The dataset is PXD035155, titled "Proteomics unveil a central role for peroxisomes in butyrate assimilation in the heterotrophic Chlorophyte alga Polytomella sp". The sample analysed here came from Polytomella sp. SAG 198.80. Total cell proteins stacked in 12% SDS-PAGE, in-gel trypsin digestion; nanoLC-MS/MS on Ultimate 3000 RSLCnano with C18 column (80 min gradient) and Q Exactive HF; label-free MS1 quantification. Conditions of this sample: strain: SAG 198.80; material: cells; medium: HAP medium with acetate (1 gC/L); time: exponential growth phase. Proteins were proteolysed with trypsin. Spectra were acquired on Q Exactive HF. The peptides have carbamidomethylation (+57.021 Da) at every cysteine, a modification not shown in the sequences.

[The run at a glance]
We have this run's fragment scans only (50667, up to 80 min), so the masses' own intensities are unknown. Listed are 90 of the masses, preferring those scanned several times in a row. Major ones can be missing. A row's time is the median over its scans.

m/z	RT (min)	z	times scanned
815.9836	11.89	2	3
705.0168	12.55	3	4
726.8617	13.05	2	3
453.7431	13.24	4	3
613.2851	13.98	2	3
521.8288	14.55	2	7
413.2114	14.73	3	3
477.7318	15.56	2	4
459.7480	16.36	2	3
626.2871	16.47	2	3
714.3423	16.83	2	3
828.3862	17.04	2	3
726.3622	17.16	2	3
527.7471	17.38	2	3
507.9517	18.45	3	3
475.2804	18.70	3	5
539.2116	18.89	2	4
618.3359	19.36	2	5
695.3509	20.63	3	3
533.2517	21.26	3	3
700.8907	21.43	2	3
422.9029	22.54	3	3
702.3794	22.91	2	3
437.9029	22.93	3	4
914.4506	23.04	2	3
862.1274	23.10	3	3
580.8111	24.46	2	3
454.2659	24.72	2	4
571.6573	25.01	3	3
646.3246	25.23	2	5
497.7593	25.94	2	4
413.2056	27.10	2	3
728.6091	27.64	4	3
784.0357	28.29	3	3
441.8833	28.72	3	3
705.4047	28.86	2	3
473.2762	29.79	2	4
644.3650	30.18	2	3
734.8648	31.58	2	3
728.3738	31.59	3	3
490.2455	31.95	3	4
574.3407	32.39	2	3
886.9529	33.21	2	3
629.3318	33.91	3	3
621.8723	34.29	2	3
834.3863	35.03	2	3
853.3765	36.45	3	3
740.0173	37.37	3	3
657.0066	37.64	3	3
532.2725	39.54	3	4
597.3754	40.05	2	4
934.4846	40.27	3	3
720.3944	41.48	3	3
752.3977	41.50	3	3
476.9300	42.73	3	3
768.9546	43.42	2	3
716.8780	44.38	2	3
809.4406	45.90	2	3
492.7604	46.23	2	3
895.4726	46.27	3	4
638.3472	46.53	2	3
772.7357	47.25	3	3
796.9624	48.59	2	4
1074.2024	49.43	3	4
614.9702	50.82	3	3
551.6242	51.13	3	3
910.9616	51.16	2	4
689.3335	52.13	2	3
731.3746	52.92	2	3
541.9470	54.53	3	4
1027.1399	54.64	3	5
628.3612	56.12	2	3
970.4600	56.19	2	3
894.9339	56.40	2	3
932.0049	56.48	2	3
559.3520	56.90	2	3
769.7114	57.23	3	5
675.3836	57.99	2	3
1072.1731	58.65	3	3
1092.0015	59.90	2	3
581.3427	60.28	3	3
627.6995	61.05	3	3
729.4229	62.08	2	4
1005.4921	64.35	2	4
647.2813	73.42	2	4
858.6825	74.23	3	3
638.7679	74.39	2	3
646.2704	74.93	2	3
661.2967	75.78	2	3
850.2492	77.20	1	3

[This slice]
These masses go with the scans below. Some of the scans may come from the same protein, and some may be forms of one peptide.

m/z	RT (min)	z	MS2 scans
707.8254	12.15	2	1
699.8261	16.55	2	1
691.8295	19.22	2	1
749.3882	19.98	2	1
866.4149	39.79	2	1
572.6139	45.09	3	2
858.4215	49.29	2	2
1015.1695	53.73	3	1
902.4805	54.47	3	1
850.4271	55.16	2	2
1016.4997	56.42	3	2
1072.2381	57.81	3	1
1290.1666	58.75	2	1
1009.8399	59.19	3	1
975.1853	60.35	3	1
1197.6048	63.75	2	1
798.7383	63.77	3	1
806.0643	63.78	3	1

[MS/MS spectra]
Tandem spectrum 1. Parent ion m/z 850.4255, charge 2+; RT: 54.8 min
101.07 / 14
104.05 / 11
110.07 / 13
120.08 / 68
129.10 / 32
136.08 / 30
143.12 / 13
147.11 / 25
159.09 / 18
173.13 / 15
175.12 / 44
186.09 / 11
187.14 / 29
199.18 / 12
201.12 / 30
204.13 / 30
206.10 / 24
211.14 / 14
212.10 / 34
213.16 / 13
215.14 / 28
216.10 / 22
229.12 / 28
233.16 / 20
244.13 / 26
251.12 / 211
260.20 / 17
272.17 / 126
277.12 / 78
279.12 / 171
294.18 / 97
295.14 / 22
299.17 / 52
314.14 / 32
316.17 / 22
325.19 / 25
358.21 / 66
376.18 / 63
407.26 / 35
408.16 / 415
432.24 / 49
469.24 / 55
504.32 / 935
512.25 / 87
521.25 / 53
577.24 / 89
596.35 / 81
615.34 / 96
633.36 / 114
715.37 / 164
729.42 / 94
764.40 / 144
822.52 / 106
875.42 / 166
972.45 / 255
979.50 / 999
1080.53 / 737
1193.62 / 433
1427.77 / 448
Proposed peptide: MFEVLTSQMEPLFK
Conf.: near certain, 99%
Peak assignments:
mz,ion
101.07,imm Q
104.05,imm M
120.08,imm F
129.10,y1-H2O
147.11,y1
187.14,LT-CO internal
201.12,EV-CO internal
211.14,PL internal
213.16,VL internal
215.14,LT internal
216.10,SQ internal
229.12,EV internal
251.12,a2
277.12,FE internal
279.12,b2
294.18,y2
358.21,PLF internal
376.18,FEV internal
407.26,y3
408.16,b3
504.32,y4
615.34,y5-H2O
633.36,y5
764.40,y6
979.50,y8
1080.53,y9
1193.62,y10

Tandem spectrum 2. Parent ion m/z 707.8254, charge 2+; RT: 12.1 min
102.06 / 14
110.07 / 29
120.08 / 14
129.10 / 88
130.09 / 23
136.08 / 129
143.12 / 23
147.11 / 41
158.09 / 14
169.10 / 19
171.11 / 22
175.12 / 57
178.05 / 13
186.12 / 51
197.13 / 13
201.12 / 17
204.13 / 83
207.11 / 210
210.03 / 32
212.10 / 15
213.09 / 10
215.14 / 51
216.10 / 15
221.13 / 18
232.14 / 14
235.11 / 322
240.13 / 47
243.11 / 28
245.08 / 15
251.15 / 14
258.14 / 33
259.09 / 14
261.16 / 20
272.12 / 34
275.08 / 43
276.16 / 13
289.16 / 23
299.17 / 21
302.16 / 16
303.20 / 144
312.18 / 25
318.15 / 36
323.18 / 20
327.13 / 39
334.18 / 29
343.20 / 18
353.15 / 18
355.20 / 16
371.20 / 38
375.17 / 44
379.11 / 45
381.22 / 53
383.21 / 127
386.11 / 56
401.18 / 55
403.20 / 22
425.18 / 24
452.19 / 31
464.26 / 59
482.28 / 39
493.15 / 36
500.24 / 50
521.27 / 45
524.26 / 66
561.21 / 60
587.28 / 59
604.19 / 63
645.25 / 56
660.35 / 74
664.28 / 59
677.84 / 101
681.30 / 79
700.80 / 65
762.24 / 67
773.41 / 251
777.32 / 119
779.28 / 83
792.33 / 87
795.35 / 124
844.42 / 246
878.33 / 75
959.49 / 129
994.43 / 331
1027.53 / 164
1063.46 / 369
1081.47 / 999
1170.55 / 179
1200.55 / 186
Proposed peptide: YAVSAQNCW(diox)VGK
Conf.: very likely, 90%
Peak assignments:
mz,ion
129.10,y1-H2O
130.09,y1-NH3
136.08,imm Y
143.12,AV-CO internal
147.11,y1
171.11,AV internal
186.12,y2-H2O
204.13,y2
207.11,a2
235.11,b2
240.13,AVS-H2O internal
243.11,QN internal
258.14,AVS internal
275.08,NC internal
303.20,y3
318.15,W(diox)V internal
334.18,b3
375.17,W(diox)VG internal
379.11,CW(diox) internal
401.18,SAQN internal
403.20,b4-H2O
493.15,NCW(diox) internal
521.27,y4
664.28,y5-NH3
681.30,y5
795.35,y6
994.43,y8
1063.46,y9-H2O
1081.47,y9

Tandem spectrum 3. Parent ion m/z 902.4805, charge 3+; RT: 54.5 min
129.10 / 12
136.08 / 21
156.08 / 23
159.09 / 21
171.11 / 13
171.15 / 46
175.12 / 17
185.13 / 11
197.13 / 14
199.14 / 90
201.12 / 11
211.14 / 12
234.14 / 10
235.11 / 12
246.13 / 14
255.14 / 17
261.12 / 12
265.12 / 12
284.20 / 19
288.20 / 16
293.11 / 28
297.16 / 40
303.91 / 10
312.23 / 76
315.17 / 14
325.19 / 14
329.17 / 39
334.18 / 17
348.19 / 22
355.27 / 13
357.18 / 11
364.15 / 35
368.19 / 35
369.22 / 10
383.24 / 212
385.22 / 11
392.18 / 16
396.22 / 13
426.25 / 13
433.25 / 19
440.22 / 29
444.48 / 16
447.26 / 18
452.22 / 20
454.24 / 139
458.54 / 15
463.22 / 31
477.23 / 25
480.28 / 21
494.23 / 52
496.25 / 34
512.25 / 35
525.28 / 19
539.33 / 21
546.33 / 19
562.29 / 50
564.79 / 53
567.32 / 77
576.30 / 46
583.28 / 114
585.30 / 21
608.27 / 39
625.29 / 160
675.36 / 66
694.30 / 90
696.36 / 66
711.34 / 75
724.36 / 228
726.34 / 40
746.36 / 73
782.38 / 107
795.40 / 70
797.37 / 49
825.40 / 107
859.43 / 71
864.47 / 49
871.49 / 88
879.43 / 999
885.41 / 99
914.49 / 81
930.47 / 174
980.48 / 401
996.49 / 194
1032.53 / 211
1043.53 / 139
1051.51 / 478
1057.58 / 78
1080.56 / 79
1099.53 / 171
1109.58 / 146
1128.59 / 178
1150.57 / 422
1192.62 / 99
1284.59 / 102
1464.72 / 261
Proposed peptide: VVIAYEPVWAIGTGVVATPAQAQEVH
Conf.: near certain, 99%
Peak assignments:
mz,ion
136.08,imm Y
156.08,y1
159.09,imm W
171.11,IG internal
171.15,a2
185.13,IA internal
197.13,PV internal
199.14,b2
235.11,AY internal
255.14,y2
265.12,YE-CO internal
284.20,VIA internal
293.11,YE internal
297.16,PAQ internal
312.23,b3
315.17,GTGV internal
348.19,IAY internal
357.18,QEV internal
364.15,AYE internal
368.19,PAQA internal
440.22,y8^2
447.26,VIAY internal
454.24,PVWA internal
494.23,y4-H2O
496.25,PAQAQ internal
512.25,y4
546.33,b5
567.32,PVWAI internal
583.28,y5
625.29,PAQAQE internal
675.36,b6
694.30,y6-NH3
711.34,y6
724.36,y15-NH3^2
782.38,y7
871.49,b8
879.43,y8
980.48,y9
1051.51,y10
1057.58,b9
1080.56,y21^2
1128.59,b10
1150.57,y11
1464.72,y15

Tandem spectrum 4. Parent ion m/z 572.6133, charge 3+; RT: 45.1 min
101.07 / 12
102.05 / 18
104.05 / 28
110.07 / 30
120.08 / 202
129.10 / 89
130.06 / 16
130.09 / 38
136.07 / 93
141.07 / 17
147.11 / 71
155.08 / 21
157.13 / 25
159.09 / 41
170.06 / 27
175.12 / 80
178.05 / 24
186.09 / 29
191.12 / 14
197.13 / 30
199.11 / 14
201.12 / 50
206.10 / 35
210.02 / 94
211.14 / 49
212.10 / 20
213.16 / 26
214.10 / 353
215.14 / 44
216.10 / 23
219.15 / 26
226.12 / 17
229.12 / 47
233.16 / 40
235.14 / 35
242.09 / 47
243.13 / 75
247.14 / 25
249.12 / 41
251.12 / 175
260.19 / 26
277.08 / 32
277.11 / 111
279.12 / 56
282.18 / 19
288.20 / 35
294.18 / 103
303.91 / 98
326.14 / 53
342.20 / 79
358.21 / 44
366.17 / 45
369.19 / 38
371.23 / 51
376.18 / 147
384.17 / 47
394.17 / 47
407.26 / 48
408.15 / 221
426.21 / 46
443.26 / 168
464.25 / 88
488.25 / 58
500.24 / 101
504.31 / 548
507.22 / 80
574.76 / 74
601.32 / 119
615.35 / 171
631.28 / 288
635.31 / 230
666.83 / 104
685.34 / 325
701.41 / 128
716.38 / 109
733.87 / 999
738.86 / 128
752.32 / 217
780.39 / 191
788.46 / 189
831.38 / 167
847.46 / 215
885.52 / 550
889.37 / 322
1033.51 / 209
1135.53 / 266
Against scan 1, this peptide measures about 15.98 Da heavier. The peaks in common include scan 1's b2, b3, y1, y2, y3 and y4. Shifted by that mass: scan 1's y6 to 780.39.
Proposed peptide: MFEVLTSQM(ox)EPLFK
Conf.: near certain, 99%
Peak assignments:
mz,ion
101.07,imm Q
102.05,imm E
104.05,imm M
120.08,imm F
129.10,y1-H2O
130.09,y1-NH3
147.11,y1
251.12,a2
279.12,b2
294.18,y2
342.20,EVL internal
358.21,PLF internal
376.18,FEV internal
407.26,y3
408.15,b3
504.31,y4
507.22,b4
615.35,y5-H2O
780.39,y6

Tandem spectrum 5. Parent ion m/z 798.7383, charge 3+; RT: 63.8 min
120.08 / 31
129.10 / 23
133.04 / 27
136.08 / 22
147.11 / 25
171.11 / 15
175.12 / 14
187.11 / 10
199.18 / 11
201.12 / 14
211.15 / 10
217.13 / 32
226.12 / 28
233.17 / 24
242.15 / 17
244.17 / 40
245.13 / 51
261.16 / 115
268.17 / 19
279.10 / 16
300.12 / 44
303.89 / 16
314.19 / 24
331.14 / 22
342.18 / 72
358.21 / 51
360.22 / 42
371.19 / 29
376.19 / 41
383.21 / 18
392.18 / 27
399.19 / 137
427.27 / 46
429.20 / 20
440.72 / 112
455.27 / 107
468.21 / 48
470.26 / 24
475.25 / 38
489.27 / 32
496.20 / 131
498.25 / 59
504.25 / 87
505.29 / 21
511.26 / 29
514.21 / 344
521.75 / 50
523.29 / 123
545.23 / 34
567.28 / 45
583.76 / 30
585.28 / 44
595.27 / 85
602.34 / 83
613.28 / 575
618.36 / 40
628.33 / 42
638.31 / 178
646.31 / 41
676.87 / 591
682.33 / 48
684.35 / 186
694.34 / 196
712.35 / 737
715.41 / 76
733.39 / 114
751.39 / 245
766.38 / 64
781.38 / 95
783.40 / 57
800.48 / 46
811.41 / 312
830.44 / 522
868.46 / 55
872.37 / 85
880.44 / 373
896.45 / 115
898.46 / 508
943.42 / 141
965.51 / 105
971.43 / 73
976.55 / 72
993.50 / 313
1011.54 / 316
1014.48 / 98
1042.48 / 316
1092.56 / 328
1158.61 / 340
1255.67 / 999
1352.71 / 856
Proposed peptide: VPSDVDVVCAPPFLFLDYVNK
Conf.: near certain, 99%
Peak assignments:
mz,ion
120.08,imm F
129.10,y1-H2O
133.04,imm C(cam)
136.08,imm Y
147.11,y1
217.13,PF-CO internal
245.13,PF internal
261.16,y2
279.10,DY internal
300.12,PSD internal
331.14,VCA internal
342.18,PPF internal
358.21,PFL internal
360.22,y3
371.19,a4
376.19,FLD internal
392.18,LDY internal
399.19,b4
455.27,PPFL internal
470.26,a5
489.27,LFLD internal
498.25,b5
514.21,PSDVD internal
523.29,y4
585.28,a6
595.27,b6-H2O
613.28,b6
618.36,PFLFL internal
628.33,y10^2
638.31,y5
676.87,y11^2
684.35,a7
694.34,b7-H2O
712.35,b7
715.41,PPFLFL internal
733.39,y6-H2O
751.39,y6
783.40,y13-H2O^2
811.41,b8
880.44,y7-H2O
898.46,y7
971.43,b9
1011.54,y8
1042.48,b10
1158.61,y9
1255.67,y10
1352.71,y11

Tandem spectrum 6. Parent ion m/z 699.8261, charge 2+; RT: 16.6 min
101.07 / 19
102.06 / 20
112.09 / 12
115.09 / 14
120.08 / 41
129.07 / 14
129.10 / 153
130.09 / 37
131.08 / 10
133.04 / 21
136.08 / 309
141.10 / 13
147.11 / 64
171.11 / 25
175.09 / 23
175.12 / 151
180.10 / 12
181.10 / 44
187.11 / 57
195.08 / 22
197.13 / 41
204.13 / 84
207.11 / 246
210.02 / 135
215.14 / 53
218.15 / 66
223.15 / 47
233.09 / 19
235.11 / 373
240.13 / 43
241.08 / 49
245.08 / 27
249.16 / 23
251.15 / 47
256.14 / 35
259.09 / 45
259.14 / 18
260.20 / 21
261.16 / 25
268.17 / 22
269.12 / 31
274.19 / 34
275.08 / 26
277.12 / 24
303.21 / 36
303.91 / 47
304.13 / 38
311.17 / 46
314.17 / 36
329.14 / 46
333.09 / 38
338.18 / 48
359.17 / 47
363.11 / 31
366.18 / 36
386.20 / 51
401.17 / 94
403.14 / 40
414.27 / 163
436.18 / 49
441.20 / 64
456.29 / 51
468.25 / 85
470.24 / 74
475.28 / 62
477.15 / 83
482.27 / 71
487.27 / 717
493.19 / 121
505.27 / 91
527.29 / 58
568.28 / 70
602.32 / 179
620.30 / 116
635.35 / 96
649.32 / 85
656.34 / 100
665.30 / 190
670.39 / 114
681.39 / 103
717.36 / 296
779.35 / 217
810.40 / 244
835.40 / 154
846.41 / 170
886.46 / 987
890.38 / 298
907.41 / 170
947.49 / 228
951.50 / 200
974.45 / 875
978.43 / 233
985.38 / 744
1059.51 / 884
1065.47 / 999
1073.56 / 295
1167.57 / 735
Against scan 2, the neutral mass is about 16.00 Da lighter. Recurring here: scan 2's b2, y1, y2 and y3. Moved by the same mass: scan 2's y4 to 505.27, y5 to 665.30, y6 to 779.35, y8 to 978.43, y9 to 1065.47.
Proposed peptide: YAVSAQNCW(ox)VGK
Conf.: very likely, 90%
Peak assignments:
mz,ion
101.07,imm Q
129.10,y1-H2O
130.09,y1-NH3
133.04,imm C(cam)
136.08,imm Y
147.11,y1
187.11,y2-NH3
204.13,y2
207.11,a2
235.11,b2
303.21,y3
359.17,W(ox)VG internal
386.20,VSAQ internal
403.14,QNC internal
477.15,NCW(ox) internal
487.27,y4-H2O
505.27,y4
620.30,b6
665.30,y5
779.35,y6
890.38,y7-NH3
907.41,y7
978.43,y8
1065.47,y9

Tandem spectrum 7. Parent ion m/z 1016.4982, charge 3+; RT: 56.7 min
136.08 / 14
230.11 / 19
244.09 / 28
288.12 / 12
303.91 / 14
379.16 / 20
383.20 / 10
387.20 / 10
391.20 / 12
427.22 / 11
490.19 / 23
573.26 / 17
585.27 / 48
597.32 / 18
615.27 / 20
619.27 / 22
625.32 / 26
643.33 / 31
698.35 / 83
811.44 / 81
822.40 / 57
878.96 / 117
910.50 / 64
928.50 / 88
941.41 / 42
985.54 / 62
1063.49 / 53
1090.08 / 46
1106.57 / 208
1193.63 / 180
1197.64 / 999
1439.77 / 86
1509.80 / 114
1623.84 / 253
Proposed peptide: not identified

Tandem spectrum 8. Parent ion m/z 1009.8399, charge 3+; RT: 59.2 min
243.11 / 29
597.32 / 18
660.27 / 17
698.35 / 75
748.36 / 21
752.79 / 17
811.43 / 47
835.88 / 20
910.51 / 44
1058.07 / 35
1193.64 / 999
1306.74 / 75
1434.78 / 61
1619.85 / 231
Proposed peptide: NGAYTGEVSADMLVNAQIPWVILGHSER
Conf.: very likely, 90%
Peak assignments:
mz,ion
243.11,b3
597.32,y10^2
698.35,y6
811.43,y7
910.51,y8
1193.64,y10
1434.78,y12
1619.85,y14

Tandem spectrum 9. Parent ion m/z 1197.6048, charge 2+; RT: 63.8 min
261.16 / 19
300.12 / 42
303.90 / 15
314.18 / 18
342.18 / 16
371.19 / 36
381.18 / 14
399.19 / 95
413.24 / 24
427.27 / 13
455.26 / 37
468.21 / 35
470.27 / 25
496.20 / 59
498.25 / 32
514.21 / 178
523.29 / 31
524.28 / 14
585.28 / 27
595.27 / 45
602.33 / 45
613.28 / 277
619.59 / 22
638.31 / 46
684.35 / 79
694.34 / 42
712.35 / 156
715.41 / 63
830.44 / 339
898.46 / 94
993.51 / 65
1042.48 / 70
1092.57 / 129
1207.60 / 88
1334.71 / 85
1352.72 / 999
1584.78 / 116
Same neutral mass as scan 5, at another charge and at about the same time. Recurring here: scan 5's b6, b7, b10, y2, y4, y5, y7 and y11.
Proposed peptide: VPSDVDVVCAPPFLFLDYVNK
Conf.: very likely, 90%
Peak assignments:
mz,ion
261.16,y2
300.12,PSD internal
342.18,PPF internal
371.19,a4
381.18,b4-H2O
399.19,b4
413.24,VDVV internal
455.26,PPFL internal
498.25,b5
514.21,PSDVD internal
523.29,y4
595.27,b6-H2O
602.33,PPFLF internal
613.28,b6
638.31,y5
684.35,a7
694.34,b7-H2O
712.35,b7
715.41,PPFLFL internal
898.46,y7
1042.48,b10
1334.71,y11-H2O
1352.72,y11

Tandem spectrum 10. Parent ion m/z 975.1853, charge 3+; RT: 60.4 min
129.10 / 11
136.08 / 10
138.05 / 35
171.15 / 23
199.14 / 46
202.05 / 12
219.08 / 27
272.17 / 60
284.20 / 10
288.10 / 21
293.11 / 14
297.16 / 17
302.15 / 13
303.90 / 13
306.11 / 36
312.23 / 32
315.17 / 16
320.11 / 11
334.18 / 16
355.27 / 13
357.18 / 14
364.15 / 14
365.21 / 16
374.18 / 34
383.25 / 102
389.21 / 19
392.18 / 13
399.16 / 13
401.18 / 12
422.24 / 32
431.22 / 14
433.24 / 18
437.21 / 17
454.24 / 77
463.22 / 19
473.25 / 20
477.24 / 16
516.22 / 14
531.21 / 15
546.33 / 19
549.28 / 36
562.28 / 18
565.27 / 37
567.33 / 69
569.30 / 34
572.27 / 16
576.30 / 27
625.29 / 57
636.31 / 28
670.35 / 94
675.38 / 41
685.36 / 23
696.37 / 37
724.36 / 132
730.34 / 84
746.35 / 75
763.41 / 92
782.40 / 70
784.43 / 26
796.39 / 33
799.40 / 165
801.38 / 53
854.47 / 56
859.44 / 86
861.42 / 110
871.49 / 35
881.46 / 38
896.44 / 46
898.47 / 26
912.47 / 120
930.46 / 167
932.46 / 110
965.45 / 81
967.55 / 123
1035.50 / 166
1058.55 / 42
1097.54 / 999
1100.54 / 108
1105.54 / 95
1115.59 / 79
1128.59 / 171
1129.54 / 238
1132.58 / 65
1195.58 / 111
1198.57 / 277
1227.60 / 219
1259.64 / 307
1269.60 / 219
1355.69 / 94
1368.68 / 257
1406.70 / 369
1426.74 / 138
Against scan 3, the neutral mass is about 218.11 Da heavier. The peaks in common include scan 3's b2, b3, b5, b8 and b10. Shifted by that mass: scan 3's y1 to 374.18 (y3 here), y2 to 473.25 (y4 here), y4 to 730.34 (y6 here), y5 to 801.38 (y7 here), y8 to 1097.54 (y10 here).
Proposed peptide: VVIAYEPVWAIGTGVVATPAQAQEVHAF
Conf.: near certain, 99%
Peak assignments:
mz,ion
136.08,imm Y
171.15,a2
199.14,b2
284.20,VIA internal
297.16,PAQ internal
312.23,b3
315.17,GTGV internal
364.15,AYE internal
374.18,y3
437.21,EVHA internal
454.24,PVWA internal
473.25,y4
546.33,b5
549.28,y10^2
567.33,PVWAI internal
625.29,PAQAQE internal
675.38,b6
730.34,y6
801.38,y7
871.49,b8
898.47,y18^2
1097.54,y10
1128.59,b10
1198.57,y11
1269.60,y12
1368.68,y13

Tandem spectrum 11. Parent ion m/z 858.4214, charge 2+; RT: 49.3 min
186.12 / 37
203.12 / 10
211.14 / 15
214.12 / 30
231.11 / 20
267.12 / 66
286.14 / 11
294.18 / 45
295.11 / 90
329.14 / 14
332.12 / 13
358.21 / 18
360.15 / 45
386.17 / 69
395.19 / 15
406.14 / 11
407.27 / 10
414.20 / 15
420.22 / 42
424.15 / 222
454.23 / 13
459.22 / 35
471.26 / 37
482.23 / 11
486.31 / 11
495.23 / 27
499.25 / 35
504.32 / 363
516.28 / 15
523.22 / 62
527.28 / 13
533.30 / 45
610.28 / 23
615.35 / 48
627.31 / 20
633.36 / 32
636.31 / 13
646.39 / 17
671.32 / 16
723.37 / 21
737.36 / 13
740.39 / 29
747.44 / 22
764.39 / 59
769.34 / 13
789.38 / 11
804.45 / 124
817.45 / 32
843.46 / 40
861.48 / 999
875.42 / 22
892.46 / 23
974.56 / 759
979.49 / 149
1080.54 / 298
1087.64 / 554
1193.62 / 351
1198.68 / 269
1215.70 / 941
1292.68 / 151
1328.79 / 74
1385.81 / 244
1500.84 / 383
The same neutral mass as scan 4, in a different charge state, but 4 min later. A modification may sit on another residue here, which would move the fragments between the two sites. The peaks in common include that scan's y2, y3 and y4.
Proposed peptide: M(ox)FEVLTSQMEPLFK
Conf.: near certain, 99%
Peak assignments:
mz,ion
231.11,b2-CH4SO
267.12,a2
294.18,y2
295.11,b2
358.21,PLF internal
360.15,b3-CH4SO
406.14,b3-H2O
407.27,y3
424.15,b3
459.22,b4-CH4SO
486.31,y4-H2O
495.23,a4
504.32,y4
523.22,b4
615.35,y5-H2O
633.36,y5
636.31,b5
737.36,b6
764.39,y6
892.46,y7
979.49,y8
1080.54,y9
1193.62,y10
1292.68,y11

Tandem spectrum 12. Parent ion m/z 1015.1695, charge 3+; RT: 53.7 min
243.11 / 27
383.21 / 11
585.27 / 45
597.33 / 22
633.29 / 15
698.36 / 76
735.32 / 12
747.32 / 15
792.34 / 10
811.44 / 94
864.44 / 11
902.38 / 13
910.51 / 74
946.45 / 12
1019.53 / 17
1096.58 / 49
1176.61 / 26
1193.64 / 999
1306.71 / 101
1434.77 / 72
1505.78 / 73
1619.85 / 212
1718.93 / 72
Relative to scan 8, this peptide measures about 15.99 Da heavier. Shared peaks include that scan's b3, y6, y7, y8, y10, y10^2, y12 and y14.
Proposed peptide: NGAYTGEVSADM(ox)LVNAQIPWVILGHSER
Conf.: very likely, 90%
Peak assignments:
mz,ion
243.11,b3
383.21,PWV internal
585.27,y5
597.33,y10^2
698.36,y6
792.34,b8
811.44,y7
910.51,y8
1096.58,y9
1176.61,y10-NH3
1193.64,y10
1306.71,y11
1434.77,y12
1619.85,y14
1718.93,y15

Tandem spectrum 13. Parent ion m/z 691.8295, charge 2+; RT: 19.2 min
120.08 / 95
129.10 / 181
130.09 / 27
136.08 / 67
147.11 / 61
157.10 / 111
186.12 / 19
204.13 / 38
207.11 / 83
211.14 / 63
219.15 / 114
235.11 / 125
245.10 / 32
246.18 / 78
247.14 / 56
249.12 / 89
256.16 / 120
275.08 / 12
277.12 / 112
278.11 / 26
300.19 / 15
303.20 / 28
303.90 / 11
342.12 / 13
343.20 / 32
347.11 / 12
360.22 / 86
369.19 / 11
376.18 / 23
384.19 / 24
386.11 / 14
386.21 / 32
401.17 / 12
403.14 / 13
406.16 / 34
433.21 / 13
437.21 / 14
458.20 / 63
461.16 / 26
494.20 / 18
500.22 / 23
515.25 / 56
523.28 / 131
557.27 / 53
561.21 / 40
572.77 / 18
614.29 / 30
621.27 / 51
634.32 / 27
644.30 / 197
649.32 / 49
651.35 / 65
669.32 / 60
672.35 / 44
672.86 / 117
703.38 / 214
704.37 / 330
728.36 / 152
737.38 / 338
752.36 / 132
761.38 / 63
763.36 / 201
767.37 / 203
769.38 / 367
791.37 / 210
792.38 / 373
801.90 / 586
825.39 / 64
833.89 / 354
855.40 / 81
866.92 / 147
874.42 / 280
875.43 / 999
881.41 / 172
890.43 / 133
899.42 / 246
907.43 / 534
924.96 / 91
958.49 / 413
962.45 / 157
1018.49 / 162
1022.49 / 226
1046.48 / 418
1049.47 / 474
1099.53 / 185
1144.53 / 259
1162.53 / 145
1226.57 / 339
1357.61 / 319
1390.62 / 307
Against scan 6, the neutral mass is about 15.99 Da lighter. The peaks in common include scan 6's b2, y1, y2 and y3. Shifted by that mass: that scan's y5 to 649.32, y6 to 763.36, y8 to 962.45, y9 to 1049.47.
Proposed peptide: YAVSAQNCWVGK
Conf.: very likely, 90%
Peak assignments:
mz,ion
129.10,y1-H2O
130.09,y1-NH3
136.08,imm Y
147.11,y1
186.12,y2-H2O
204.13,y2
207.11,a2
235.11,b2
303.20,y3
649.32,y5
763.36,y6
962.45,y8
1049.47,y9

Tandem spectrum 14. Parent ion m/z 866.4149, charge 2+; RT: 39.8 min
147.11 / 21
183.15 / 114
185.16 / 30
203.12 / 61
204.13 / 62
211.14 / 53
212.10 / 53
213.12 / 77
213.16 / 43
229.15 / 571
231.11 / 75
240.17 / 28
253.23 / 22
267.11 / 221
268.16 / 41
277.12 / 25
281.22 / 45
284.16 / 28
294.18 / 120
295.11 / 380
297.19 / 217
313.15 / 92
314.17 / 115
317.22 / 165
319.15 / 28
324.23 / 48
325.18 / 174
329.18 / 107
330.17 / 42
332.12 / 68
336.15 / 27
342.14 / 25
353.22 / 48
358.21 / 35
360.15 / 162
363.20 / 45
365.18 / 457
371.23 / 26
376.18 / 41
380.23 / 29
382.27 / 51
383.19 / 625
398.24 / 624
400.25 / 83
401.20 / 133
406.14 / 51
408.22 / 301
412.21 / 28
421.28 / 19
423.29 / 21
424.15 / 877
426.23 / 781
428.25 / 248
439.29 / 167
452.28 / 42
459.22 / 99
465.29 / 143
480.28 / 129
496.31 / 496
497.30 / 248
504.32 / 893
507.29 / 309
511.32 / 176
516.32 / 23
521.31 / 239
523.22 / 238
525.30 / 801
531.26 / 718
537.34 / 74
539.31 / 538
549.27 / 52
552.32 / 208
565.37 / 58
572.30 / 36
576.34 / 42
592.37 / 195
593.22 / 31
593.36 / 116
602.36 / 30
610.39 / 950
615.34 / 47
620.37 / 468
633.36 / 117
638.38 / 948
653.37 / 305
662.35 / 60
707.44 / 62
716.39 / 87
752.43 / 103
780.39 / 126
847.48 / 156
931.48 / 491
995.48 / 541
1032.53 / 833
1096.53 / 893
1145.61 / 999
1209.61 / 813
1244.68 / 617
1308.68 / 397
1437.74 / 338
Compared with scan 11, the neutral mass is about 15.99 Da heavier. Recurring here: scan 11's b2, b3, b4, y2, y4 and y5. Shifted by that mass: that scan's y6 to 780.39, y8 to 995.48, y9 to 1096.53, y10 to 1209.61, y11 to 1308.68.
Proposed peptide: M(ox)FEVLTSQM(ox)EPLFK
Conf.: near certain, 99%
Peak assignments:
mz,ion
147.11,y1
231.11,b2-CH4SO
267.11,a2
294.18,y2
295.11,b2
358.21,PLF internal
360.15,b3-CH4SO
376.18,FEV internal
406.14,b3-H2O
424.15,b3
459.22,b4-CH4SO
504.32,y4
523.22,b4
572.30,b5-CH4SO
615.34,y5-H2O
633.36,y5
716.39,y6-CH4SO
780.39,y6
931.48,y8-CH4SO
995.48,y8
1032.53,y9-CH4SO
1096.53,y9
1145.61,y10-CH4SO
1209.61,y10
1244.68,y11-CH4SO
1308.68,y11

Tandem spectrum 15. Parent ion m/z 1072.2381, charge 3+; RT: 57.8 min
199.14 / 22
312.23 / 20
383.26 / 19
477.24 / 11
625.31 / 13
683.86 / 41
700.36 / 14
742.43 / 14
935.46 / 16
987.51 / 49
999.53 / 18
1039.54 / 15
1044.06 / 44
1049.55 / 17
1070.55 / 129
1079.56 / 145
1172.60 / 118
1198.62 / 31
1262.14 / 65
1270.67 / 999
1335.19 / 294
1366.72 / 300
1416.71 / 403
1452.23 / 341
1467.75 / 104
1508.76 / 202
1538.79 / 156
Proposed peptide: unidentified

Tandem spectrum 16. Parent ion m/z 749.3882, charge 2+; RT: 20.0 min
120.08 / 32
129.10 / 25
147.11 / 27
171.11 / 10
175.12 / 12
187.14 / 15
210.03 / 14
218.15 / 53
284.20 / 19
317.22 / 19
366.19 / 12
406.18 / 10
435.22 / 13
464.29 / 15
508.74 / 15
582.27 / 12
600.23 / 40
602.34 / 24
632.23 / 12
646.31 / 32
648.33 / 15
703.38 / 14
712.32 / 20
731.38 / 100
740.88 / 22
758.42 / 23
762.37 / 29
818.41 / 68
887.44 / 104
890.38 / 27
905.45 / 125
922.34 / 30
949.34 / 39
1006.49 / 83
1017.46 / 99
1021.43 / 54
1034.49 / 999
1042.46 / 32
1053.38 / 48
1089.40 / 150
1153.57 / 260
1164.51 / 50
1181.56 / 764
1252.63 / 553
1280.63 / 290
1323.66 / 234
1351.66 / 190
Proposed peptide: RAIFNESSEFVAK
Conf.: near certain, 99%
Peak assignments:
mz,ion
120.08,imm F
129.10,y1-H2O
147.11,y1
171.11,VA internal
218.15,y2
317.22,y3
366.19,b6^2
464.29,y4
508.74,b9-H2O^2
582.27,b10-H2O^2
602.34,b5
731.38,b6
740.88,precursor-NH3^2
818.41,b7
887.44,b8-H2O
905.45,b8
1006.49,a9
1017.46,b9-NH3
1034.49,b9
1181.56,b10
1252.63,y11-H2O
1280.63,b11
1323.66,y12-H2O
1351.66,b12

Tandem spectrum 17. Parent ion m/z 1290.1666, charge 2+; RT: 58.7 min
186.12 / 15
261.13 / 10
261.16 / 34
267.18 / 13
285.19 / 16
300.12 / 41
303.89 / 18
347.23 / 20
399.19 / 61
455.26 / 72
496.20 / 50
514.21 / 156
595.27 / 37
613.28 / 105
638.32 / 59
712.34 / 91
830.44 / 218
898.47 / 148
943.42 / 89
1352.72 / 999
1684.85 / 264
Compared with scan 9, this peptide measures about 185.12 Da heavier. Shared peaks include that scan's y2, y5, y7 and y11.
Proposed peptide: GKVPSDVDVVCAPPFLFLDYVNK
Conf.: very likely, 90%
Peak assignments:
mz,ion
186.12,b2
261.16,y2
267.18,b3-H2O
285.19,b3
300.12,PSD internal
399.19,VPSD internal
455.26,PPFL internal
514.21,PSDVD internal
613.28,PSDVDV internal
638.32,y5
898.47,y7
1352.72,y11

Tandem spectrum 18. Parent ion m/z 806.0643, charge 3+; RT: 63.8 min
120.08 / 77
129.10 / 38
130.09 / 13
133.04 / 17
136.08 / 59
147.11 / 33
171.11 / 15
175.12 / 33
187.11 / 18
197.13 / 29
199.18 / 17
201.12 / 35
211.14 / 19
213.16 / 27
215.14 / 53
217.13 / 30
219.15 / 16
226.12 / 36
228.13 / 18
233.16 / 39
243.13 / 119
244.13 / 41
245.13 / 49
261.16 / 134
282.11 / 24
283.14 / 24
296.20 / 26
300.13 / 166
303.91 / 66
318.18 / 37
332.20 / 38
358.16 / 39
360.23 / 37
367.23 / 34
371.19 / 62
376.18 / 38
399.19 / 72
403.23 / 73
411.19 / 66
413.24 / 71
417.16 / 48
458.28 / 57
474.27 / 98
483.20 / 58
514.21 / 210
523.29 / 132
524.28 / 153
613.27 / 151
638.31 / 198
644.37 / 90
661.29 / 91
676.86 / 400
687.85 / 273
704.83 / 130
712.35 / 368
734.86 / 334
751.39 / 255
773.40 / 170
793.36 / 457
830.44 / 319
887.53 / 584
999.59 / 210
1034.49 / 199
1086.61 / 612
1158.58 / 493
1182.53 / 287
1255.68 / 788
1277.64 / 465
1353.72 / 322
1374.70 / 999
Compared with scan 9, the neutral mass is about 21.98 Da heavier. Shared peaks include that scan's b4, b6, b7, y2 and y4. Shifted by that mass: that scan's y11 to 1374.70.
Proposed peptide: VPSDVDVVCAPPFLFLDYVNK + a sodium ion in place of a proton (+21.982 Da) (site open)
Conf.: very likely, 90%
Peak assignments:
mz,ion
120.08,imm F
129.10,y1-H2O
130.09,y1-NH3
133.04,imm C(cam)
136.08,imm Y
147.11,y1
197.13,b2
244.13,y2-NH3
261.16,y2
360.23,y3
371.19,a4
399.19,b4
413.24,VDVV internal
514.21,PSDVD internal
523.29,y4
613.27,b6
687.85,y11^2
712.35,b7
773.40,y6
1277.64,y10
1374.70,y11

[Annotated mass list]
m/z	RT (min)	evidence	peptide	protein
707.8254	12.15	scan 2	YAVSAQNCW(diox)VGK	Plastid triose phosphate isomerase (A6XGS7)
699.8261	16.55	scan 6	YAVSAQNCW(ox)VGK	Plastid triose phosphate isomerase (A6XGS7)
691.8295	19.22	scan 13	YAVSAQNCWVGK	Plastid triose phosphate isomerase (A6XGS7)
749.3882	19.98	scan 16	RAIFNESSEFVAK	Plastid triose phosphate isomerase (A6XGS7)
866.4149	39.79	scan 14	M(ox)FEVLTSQM(ox)EPLFK	Plastid triose phosphate isomerase (A6XGS7)
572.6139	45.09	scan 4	MFEVLTSQM(ox)EPLFK	Plastid triose phosphate isomerase (A6XGS7)
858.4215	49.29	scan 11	M(ox)FEVLTSQMEPLFK	Plastid triose phosphate isomerase (A6XGS7)
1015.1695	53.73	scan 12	NGAYTGEVSADM(ox)LVNAQIPWVILGHSER	Plastid triose phosphate isomerase (A6XGS7)
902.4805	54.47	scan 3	VVIAYEPVWAIGTGVVATPAQAQEVH	Plastid triose phosphate isomerase (A6XGS7)
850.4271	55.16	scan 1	MFEVLTSQMEPLFK	Plastid triose phosphate isomerase (A6XGS7)
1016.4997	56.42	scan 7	unknown	-
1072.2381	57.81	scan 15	unknown	-
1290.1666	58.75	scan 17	GKVPSDVDVVCAPPFLFLDYVNK	Plastid triose phosphate isomerase (A6XGS7)
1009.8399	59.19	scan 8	NGAYTGEVSADMLVNAQIPWVILGHSER	Plastid triose phosphate isomerase (A6XGS7)
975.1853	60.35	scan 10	VVIAYEPVWAIGTGVVATPAQAQEVHAF	Plastid triose phosphate isomerase (A6XGS7)
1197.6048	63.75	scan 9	VPSDVDVVCAPPFLFLDYVNK	Plastid triose phosphate isomerase (A6XGS7)
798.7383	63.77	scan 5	VPSDVDVVCAPPFLFLDYVNK	Plastid triose phosphate isomerase (A6XGS7)
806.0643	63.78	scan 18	VPSDVDVVCAPPFLFLDYVNK, carrying a sodium ion in place of a proton (+21.982 Da) at an undetermined site	Plastid triose phosphate isomerase (A6XGS7)

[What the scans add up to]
- Scans 1, 2, 3, 4, 5, 6, 8, 9, 10, 11, 12, 13, 14, 16, 17 and 18: 8 peptides of Plastid triose phosphate isomerase (A6XGS7, Polytomella parva). These scans cover residues 64-86, 93-145, 173-186 and 194-221 of its 226 residues.